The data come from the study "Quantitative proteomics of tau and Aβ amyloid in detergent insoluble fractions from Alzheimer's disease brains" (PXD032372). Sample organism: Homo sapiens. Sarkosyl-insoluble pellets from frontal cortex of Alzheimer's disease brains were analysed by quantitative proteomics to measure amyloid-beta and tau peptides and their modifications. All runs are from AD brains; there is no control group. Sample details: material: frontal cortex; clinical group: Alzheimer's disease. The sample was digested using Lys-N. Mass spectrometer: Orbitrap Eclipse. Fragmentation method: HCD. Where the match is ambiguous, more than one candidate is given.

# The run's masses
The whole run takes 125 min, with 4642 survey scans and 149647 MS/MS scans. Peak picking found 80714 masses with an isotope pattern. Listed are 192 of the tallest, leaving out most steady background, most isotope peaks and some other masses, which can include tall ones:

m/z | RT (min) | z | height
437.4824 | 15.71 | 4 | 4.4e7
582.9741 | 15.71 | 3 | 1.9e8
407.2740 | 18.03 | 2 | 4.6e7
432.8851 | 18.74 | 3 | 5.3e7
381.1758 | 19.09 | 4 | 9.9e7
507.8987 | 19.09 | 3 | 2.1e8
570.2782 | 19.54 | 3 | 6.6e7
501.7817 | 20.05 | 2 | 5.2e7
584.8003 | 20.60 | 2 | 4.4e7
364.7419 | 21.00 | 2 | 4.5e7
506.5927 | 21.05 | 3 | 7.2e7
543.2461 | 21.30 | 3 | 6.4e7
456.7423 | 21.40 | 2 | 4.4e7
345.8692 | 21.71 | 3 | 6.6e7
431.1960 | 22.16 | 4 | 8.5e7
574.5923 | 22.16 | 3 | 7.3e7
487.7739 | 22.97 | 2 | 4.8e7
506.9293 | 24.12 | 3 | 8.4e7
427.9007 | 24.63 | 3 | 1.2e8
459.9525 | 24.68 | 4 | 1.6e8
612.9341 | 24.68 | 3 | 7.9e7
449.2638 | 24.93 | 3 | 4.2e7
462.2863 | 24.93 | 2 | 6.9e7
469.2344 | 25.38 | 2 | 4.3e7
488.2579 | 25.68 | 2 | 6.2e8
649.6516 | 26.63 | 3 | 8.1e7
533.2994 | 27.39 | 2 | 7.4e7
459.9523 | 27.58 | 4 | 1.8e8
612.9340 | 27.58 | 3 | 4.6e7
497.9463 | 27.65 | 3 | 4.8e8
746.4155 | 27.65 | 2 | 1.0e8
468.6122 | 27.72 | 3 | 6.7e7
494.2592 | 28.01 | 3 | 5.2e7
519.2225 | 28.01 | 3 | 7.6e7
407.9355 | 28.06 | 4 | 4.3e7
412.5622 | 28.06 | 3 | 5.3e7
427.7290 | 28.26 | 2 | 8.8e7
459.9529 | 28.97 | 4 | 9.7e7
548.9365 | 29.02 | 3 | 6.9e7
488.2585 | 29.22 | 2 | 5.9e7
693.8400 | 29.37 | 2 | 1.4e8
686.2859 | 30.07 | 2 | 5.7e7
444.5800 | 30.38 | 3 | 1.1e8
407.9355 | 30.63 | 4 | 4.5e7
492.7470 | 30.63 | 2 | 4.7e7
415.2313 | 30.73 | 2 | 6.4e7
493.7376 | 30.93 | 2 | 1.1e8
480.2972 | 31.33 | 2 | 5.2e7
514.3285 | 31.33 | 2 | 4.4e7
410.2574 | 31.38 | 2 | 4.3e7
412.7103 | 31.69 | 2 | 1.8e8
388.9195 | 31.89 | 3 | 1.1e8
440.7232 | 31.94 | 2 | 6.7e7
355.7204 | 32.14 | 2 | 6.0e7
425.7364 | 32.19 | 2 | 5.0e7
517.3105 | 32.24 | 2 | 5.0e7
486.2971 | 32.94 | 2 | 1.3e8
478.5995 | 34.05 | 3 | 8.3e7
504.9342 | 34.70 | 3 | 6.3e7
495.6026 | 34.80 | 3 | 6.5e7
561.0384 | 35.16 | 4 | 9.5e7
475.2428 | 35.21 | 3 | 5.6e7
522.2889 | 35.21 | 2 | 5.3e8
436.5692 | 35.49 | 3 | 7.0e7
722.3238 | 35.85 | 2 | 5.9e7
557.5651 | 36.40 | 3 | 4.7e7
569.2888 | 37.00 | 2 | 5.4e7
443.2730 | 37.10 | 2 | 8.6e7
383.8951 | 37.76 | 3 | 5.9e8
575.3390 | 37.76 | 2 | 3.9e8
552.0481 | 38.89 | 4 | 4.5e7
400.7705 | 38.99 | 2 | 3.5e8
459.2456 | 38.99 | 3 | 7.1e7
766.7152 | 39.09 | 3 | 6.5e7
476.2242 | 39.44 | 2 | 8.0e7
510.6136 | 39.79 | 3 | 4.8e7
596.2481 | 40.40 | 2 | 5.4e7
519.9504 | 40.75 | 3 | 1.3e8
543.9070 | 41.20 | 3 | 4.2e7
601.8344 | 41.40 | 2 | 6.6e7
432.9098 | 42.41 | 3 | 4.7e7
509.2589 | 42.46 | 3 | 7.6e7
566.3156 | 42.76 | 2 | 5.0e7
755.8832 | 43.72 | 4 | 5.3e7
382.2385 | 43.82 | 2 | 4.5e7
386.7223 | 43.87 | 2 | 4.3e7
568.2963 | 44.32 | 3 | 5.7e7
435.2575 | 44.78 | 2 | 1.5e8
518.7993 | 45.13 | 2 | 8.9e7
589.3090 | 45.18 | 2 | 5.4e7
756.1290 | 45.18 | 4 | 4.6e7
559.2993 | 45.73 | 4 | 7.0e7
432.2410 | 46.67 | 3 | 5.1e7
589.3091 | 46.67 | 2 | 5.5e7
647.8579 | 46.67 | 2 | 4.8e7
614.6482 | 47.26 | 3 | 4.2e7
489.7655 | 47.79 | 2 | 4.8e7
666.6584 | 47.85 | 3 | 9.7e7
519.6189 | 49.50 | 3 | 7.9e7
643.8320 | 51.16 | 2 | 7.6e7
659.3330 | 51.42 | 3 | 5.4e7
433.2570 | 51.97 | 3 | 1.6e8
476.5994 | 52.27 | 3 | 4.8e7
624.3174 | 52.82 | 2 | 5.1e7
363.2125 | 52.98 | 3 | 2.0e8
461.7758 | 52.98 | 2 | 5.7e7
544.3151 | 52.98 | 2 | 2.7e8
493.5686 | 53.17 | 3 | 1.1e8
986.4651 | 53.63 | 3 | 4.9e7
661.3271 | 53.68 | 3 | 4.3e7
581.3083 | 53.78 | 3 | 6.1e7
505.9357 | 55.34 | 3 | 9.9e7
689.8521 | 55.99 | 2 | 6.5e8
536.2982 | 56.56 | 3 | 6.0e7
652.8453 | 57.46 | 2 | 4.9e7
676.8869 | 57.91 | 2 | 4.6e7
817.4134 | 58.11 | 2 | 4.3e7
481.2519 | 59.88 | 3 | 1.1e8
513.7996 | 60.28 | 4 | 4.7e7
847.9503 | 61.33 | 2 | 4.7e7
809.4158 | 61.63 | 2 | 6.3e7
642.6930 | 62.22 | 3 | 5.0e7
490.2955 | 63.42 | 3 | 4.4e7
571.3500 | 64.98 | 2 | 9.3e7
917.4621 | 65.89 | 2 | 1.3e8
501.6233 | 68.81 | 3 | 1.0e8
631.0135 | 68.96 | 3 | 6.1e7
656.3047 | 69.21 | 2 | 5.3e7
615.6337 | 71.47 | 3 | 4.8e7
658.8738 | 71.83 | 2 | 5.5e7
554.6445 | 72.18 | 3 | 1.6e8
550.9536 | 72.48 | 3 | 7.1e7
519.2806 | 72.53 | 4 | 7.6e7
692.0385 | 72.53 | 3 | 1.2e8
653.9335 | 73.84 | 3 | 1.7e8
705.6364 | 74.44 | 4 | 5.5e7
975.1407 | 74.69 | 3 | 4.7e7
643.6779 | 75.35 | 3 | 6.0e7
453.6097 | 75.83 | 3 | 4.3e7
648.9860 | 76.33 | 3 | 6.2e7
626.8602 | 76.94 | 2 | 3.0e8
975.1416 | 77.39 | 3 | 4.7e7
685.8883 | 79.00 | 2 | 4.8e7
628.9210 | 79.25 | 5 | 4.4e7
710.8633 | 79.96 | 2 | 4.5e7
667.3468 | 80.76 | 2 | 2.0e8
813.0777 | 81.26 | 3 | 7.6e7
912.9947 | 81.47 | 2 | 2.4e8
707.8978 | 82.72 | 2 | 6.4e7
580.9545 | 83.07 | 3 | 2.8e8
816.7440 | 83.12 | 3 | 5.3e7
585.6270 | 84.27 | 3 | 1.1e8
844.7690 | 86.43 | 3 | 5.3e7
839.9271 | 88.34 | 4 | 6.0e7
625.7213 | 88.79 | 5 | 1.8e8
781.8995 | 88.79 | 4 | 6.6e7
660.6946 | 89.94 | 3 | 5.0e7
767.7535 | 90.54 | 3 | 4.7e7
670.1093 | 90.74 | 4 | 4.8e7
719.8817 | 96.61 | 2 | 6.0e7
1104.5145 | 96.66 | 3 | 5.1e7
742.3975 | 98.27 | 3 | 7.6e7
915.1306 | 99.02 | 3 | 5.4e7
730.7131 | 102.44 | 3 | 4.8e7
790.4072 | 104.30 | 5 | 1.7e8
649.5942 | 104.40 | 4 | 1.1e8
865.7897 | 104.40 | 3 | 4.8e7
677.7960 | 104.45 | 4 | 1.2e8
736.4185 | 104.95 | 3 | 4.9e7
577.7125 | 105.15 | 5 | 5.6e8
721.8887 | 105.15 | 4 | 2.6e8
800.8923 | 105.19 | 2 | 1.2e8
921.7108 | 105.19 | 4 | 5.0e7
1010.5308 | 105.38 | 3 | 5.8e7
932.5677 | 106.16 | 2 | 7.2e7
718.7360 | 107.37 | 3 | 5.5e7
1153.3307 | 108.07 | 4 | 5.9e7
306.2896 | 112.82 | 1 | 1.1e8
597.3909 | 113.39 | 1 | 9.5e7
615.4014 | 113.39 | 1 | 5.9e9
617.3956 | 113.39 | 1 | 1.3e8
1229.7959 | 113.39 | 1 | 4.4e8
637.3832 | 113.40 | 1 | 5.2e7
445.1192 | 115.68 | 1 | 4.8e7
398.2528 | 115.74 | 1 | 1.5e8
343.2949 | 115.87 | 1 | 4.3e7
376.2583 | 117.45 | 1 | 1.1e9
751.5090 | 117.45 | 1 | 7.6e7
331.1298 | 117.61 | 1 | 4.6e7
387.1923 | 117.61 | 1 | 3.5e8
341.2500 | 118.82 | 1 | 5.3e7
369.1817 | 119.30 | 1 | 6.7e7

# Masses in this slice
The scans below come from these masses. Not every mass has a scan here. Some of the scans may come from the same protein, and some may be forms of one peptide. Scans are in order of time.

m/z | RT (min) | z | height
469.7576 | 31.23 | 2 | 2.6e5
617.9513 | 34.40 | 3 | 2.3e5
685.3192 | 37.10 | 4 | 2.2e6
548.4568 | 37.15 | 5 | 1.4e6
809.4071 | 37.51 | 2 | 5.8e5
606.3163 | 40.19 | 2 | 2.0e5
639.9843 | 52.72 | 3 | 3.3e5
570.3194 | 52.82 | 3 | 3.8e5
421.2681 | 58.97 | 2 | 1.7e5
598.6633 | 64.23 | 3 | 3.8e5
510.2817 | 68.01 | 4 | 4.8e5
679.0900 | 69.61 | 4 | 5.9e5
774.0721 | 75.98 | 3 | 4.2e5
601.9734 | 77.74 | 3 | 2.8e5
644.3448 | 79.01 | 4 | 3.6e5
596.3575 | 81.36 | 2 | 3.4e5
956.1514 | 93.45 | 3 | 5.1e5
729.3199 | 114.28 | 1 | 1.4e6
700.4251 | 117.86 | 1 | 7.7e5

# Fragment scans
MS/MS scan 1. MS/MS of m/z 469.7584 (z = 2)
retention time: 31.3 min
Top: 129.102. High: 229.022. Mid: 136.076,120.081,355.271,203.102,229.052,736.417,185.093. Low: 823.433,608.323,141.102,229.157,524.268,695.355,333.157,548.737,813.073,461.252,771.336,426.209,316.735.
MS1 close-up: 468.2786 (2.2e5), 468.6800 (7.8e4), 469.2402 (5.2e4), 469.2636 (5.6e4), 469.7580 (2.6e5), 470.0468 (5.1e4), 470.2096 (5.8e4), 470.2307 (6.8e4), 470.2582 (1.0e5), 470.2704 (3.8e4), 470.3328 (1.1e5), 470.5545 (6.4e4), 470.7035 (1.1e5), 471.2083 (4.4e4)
Putative peptide: KFGFGAKSP [85%]
Interpreted peaks: {"Imm-F": 120.081, "y2-H2O": 185.093, "y2": 203.102, "int. GFGA": 333.157, "prec-NH3++": 461.252, "b6": 608.323, "b7": 736.417, "b8": 823.433}

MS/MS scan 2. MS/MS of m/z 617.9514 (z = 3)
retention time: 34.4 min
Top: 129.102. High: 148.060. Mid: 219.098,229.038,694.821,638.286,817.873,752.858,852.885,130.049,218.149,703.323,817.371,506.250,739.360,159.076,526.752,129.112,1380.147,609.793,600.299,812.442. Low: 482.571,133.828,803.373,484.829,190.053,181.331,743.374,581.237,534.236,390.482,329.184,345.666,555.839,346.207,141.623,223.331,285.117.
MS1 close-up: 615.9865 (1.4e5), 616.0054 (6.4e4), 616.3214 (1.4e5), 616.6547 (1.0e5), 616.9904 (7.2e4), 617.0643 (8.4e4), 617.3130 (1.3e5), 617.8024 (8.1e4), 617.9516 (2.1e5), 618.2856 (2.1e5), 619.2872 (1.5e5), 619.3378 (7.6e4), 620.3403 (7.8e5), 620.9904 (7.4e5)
Putative peptide: KSEFFEKHGEEGVEAE [90%]
Interpreted peaks: {"y1-H2O": 130.049, "y1": 148.060, "y2": 219.098, "y10-NH3++": 534.236, "b12-NH3++": 694.821, "b12++": 703.323, "b13++": 752.858, "b14++": 817.371, "b14++ isotope": 817.873, "b15++": 852.885}

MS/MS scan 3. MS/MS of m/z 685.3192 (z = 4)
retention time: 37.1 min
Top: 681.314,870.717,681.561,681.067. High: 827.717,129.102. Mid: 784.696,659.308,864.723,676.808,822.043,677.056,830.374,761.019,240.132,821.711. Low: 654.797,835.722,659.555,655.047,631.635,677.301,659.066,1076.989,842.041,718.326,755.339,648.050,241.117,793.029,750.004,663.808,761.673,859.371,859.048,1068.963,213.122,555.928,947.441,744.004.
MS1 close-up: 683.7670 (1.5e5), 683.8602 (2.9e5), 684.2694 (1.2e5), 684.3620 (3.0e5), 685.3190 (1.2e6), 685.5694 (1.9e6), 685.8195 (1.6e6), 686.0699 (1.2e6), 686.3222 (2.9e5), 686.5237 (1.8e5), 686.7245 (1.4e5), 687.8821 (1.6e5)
Putative peptide: KEEAQMEVEQYRREREHEFQS [90%]
Interpreted peaks: {"b2-H2O": 240.132, "b2-NH3": 241.117, "y14+++": 631.635, "prec-NH3++++": 681.067, "prec-NH3++++ isotope": 681.314, "prec-NH3++++ 2nd isotope": 681.561, "y16+++": 718.326, "y17+++": 761.019, "y18+++": 784.696, "y19+++": 827.717, "b19+++": 835.722, "y20+++": 870.717, "y16++": 1076.989}

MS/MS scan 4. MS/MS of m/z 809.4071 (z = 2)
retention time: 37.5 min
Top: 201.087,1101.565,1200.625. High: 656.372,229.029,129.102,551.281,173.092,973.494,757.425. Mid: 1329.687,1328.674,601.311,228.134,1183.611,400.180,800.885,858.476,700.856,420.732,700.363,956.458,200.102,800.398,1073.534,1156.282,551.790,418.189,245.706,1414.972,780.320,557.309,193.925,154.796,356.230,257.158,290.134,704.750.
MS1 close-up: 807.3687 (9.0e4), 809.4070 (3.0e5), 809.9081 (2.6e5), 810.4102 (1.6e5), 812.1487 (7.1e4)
Putative peptide: KQVGSGVTTDQVQAEA [99%]
Interpreted peaks: {"int. QA": 200.102, "y2-H2O": 201.087, "int. QV": 228.134, "b2": 257.158, "y3": 290.134, "b3": 356.230, "y4-H2O": 400.180, "y4": 418.189, "b9-H2O++": 420.732, "b11++": 551.281, "b6": 557.309, "b7": 656.372, "b14++": 700.363, "b8": 757.425, "prec-H2O++": 800.398, "prec-NH3++": 800.885, "b9": 858.476, "b10-NH3": 956.458, "b10": 973.494, "b11": 1101.565, "b12-NH3": 1183.611, "b12": 1200.625, "b13": 1328.674, "b13 isotope": 1329.687}

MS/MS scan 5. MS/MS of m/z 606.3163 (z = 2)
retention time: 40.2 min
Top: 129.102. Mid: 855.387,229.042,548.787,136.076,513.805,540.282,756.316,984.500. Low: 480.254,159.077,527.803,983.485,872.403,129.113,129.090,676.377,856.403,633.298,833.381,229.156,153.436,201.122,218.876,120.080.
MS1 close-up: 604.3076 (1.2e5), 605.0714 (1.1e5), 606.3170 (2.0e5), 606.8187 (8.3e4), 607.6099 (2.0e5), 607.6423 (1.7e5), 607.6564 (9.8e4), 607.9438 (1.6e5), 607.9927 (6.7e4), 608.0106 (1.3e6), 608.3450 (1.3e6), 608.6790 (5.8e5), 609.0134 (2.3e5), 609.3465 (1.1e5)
Putative peptide: KGEGPDGDVKLP [90%]
Interpreted peaks: {"y2": 229.156, "b11++": 548.787, "b8": 756.316, "b9": 855.387, "b10": 983.485}

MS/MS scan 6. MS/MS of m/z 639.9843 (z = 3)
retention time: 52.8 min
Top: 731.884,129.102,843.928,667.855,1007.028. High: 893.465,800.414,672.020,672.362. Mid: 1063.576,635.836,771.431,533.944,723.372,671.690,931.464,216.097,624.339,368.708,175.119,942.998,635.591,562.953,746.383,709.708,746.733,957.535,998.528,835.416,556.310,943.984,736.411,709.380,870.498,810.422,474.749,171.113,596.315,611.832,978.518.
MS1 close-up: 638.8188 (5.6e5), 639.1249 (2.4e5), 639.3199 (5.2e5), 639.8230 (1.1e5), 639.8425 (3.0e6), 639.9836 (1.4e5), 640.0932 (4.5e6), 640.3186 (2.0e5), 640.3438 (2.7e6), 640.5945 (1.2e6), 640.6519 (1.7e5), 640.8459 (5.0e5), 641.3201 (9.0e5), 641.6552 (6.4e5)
Putative peptide: KASLGSLEGEAEAEASSPKG [60%]
Interpreted peaks: {"y8": 746.383}
Likely co-fragmented peptide: KSSQIGAVVSHQSSVIPDREYLR, charge 4, m/z 639.84; its peaks: y1 175.119, b7 672.362, y5 736.411, b8 771.431, b9 870.498, b10 957.535

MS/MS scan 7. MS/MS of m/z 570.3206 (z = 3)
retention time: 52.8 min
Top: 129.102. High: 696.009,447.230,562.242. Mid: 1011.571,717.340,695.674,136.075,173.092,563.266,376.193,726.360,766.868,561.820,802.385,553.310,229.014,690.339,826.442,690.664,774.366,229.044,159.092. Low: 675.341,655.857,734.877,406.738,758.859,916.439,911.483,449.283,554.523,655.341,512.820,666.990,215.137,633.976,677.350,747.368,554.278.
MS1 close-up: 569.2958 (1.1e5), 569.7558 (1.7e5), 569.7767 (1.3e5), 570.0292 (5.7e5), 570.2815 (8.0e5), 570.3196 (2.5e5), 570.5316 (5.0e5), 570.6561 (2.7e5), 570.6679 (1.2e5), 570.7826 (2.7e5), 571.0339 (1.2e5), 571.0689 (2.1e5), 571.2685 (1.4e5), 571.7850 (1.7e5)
Putative peptide: KLEGELKGPELDVKGP [55%] / KLEGELKGPKVDIDAP [5%]
The fragments do not clearly separate these candidates.
Interpreted peaks (top candidate): {"y2": 173.092, "b12++": 655.341, "y9": 911.483}

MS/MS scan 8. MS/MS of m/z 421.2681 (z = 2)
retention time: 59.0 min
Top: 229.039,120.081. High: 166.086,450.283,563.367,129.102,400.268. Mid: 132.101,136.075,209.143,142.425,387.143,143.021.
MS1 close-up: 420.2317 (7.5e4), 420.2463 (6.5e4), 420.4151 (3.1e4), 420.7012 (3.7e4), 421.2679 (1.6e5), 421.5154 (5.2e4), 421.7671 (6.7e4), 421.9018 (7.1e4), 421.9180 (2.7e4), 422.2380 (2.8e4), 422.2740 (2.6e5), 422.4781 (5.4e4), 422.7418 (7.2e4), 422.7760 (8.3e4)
Putative peptide: KAHLILF [95%]
Interpreted peaks: {"Imm-F": 120.081, "y1": 166.086, "b4": 450.283, "b5": 563.367}

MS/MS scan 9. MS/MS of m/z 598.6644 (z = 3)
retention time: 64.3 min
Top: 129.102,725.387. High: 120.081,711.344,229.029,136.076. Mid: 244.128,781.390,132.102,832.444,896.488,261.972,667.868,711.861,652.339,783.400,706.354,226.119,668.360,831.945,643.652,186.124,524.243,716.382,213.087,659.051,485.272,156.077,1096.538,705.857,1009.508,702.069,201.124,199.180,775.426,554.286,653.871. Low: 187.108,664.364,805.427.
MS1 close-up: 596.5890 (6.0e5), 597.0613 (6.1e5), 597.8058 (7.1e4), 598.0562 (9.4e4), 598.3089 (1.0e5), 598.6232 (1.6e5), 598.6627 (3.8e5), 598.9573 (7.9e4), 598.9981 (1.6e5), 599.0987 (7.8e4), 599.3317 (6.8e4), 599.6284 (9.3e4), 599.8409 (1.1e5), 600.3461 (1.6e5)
Putative peptide: KGPQVSGELKGPGVDVNL [90%]
Interpreted peaks: {"y1": 132.102, "b2": 186.124, "int. VSG-H2O": 226.119, "int. VSG": 244.128, "b14++": 667.868, "b15-H2O++": 716.382, "b15++": 725.387, "b8": 783.400, "b17++": 831.945, "b17++ isotope": 832.444, "b9": 896.488}

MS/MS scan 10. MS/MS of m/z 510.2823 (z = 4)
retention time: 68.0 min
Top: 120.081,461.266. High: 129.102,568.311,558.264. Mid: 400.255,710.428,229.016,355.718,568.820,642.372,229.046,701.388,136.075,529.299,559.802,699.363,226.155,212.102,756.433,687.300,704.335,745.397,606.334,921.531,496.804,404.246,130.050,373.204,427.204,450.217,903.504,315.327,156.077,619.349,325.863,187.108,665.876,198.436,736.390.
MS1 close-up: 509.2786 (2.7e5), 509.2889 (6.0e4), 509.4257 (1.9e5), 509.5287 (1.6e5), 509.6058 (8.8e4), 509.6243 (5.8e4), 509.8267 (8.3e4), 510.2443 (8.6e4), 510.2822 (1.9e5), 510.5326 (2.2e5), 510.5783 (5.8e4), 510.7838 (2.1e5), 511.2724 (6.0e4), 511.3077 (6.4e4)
Putative peptide: KGPRISAPNVDFNLEGPKV [90%]
Interpreted peaks: {"Imm-F": 120.081, "int. PN": 212.102, "int. PK": 226.155, "b7++": 355.718, "y4": 400.255, "b8++": 404.246, "b9++": 461.266, "y5": 529.299, "b11-NH3++": 559.802, "b11++": 568.311, "y6": 642.372, "b7": 710.428, "y7": 756.433, "y8": 903.504, "b9": 921.531}

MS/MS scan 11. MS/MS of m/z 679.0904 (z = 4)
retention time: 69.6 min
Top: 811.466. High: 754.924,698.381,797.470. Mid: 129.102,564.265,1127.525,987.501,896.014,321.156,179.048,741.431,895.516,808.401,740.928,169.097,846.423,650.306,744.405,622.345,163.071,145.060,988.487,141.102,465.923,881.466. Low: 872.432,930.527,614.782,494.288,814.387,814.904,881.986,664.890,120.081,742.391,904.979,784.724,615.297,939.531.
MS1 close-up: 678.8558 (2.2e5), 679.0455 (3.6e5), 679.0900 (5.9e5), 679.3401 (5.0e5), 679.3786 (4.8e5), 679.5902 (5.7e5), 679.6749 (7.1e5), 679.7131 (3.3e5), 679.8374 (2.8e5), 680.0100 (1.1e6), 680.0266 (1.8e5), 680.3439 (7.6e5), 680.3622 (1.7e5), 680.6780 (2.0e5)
Putative peptide: KIQC[+57.0215]TLQDVGSALATPC[+57.0215]SSAREAHL [90%]
Interpreted peaks: {"y10++": 564.265, "y11++": 614.782, "y12++": 650.306, "b6": 744.405, "y16++": 814.387, "b8": 987.501, "y10": 1127.525}

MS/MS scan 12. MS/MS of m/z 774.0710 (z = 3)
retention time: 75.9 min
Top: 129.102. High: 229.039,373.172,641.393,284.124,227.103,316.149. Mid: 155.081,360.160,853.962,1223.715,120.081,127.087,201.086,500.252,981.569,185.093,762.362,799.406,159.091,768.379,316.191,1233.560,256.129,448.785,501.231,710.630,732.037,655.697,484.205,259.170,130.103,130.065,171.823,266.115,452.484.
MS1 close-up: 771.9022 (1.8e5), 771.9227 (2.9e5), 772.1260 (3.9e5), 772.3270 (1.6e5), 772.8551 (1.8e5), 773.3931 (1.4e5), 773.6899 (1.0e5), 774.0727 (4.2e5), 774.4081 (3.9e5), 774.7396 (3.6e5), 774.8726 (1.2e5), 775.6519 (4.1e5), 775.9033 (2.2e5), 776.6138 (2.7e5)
Putative peptide: KIKGDVPSVGLEGPDVDLQGPEA [90%]
Interpreted peaks: {"y2-H2O": 201.086, "int. EGP-H2O": 266.115, "int. EGP": 284.124, "y3": 316.149, "y4": 373.172, "y5-NH3": 484.205, "y5": 501.231, "b6": 641.393, "b17++": 853.962, "b10": 981.569, "b12": 1223.715}

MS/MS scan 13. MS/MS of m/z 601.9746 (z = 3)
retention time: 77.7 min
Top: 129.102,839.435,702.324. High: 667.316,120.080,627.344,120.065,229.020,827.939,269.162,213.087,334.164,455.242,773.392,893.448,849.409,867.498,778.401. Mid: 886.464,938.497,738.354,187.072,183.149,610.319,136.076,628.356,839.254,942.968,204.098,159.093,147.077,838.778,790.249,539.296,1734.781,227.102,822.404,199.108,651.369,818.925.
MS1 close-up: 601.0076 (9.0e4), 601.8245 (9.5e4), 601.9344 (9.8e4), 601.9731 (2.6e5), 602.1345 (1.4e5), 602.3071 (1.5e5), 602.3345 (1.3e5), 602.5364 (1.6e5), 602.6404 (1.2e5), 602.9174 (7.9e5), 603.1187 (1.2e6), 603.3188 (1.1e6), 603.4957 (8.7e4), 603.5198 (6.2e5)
Putative peptide: KVDVNAPDVQAPDWHL [90%]
Interpreted peaks: {"Imm-W": 159.093, "y2": 269.162, "y5++": 334.164, "y3": 455.242, "b6-NH3": 610.319, "b6": 627.344, "y5": 667.316, "y6": 738.354, "b8-NH3": 822.404, "b8": 839.435, "b9": 938.497}

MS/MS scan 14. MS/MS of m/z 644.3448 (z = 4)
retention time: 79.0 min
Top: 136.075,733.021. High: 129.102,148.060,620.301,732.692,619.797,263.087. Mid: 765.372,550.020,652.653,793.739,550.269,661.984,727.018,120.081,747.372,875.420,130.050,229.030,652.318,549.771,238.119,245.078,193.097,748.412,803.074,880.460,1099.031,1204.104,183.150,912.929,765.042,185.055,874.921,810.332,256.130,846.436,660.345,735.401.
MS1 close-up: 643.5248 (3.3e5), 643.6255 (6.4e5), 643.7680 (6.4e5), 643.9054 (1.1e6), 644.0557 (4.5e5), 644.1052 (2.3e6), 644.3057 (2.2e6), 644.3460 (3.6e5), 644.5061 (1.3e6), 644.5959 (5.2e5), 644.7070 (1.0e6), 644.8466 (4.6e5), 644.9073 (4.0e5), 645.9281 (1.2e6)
Putative peptide: KLIC[+57.0215]QATGFSPRQIQVSWLREG [60%]
Interpreted peaks: {"Imm-F": 120.081, "y5": 660.345, "b13-H2O++": 735.401, "y6": 747.372, "y7": 846.436, "y15++": 880.460}

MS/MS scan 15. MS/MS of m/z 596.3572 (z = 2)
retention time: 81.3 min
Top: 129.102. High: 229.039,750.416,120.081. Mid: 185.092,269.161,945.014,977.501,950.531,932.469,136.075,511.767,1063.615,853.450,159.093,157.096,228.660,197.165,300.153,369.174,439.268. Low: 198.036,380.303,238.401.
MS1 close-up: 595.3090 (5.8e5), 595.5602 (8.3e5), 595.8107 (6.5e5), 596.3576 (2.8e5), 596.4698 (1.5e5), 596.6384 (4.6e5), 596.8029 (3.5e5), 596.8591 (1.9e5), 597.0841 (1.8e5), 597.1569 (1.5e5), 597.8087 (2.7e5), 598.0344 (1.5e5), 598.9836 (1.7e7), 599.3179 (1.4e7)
Putative peptide: KISIPDVGLHL [99%]
Interpreted peaks: {"y2": 269.161, "int. PDVG": 369.174, "y4": 439.268, "y7": 750.416, "y9": 950.531, "y10": 1063.615}

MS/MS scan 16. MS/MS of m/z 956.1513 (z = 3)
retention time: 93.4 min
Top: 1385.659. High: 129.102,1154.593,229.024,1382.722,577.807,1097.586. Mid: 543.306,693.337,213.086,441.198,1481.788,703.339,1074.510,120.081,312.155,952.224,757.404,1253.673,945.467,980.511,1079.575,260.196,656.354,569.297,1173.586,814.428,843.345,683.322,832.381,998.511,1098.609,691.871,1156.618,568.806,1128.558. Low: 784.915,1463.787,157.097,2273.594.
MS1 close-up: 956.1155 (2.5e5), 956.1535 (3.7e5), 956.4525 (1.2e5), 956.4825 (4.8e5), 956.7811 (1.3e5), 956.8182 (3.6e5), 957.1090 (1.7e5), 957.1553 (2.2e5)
Putative peptide: KLEGDLTGPSVGVEVPDVELEC[+57.0215]PDAKL [99%]
Interpreted peaks: {"int. VG-CO": 129.102, "int. VG": 157.097, "int. PD": 213.086, "y2": 260.196, "int. VPD": 312.155, "int. EVPD": 441.198, "y5": 543.306, "b12-H2O++": 568.806, "b12-NH3++": 569.297, "b12++": 577.807, "b6": 656.354, "int. PDVELE": 683.322, "b14++": 691.871, "y12++": 693.337, "y6": 703.339, "b7": 757.404, "b8": 814.428, "y7": 832.381, "y8": 945.467, "b10-H2O": 980.511, "b10": 998.511, "y9": 1074.510, "b11-H2O": 1079.575, "b11": 1097.586, "b12": 1154.593, "y10": 1173.586, "b13": 1253.673, "b14": 1382.722, "y12": 1385.659, "b15-H2O": 1463.787, "b15": 1481.788}

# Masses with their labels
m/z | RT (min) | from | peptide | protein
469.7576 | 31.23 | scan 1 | KFGFGAKSP | AHNAK
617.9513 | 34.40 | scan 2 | KSEFFEKHGEEGVEAE | ARMT1
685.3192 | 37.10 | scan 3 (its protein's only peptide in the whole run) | KEEAQMEVEQYRREREHEFQS | ATP6V1G2 (rests on one peptide)
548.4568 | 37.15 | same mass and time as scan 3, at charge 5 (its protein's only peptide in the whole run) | KEEAQMEVEQYRREREHEFQS | ATP6V1G2 (rests on one peptide)
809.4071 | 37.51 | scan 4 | KQVGSGVTTDQVQAEA | IGHM (or a close relative)
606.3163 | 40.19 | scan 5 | KGEGPDGDVKLP | AHNAK
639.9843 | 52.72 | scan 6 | KASLGSLEGEAEAEASSPKG (uncertain) | AHNAK, if the peptide is right
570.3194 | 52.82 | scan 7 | KLEGELKGPELDVKGP (uncertain) | AHNAK, if the peptide is right
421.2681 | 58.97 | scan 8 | KAHLILF | ARMT1
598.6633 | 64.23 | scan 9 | KGPQVSGELKGPGVDVNL | AHNAK
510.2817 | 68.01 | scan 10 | KGPRISAPNVDFNLEGPKV | AHNAK
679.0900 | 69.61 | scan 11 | KIQC[+57.0215]TLQDVGSALATPC[+57.0215]SSAREAHL | MMAB
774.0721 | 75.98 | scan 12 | KIKGDVPSVGLEGPDVDLQGPEA | AHNAK
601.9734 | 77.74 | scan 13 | KVDVNAPDVQAPDWHL | AHNAK
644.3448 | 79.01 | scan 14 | KLIC[+57.0215]QATGFSPRQIQVSWLREG (uncertain) | IGHM, if the peptide is right
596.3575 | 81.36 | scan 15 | KISIPDVGLHL | AHNAK
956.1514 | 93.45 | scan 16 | KLEGDLTGPSVGVEVPDVELEC[+57.0215]PDAKL | AHNAK
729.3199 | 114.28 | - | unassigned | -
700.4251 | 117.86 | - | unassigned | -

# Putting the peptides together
- Scans 1, 5, 9, 10, 12, 13, 15 and 16: 8 peptides of Neuroblast differentiation-associated protein AHNAK (AHNAK, Q09666). These scans cover residues 1450-1460, 1879-1905, 2493-2508, 2652-2663, 4979-4987, 5207-5229 and 5425-5461 of its 5890 residues. Scans 6 and 7 may belong here too.
- Scans 2 and 8: 2 peptides of Damage-control phosphatase ARMT1 (ARMT1, Q9H993). These scans cover residues 40-55 and 358-364 of its 441 residues.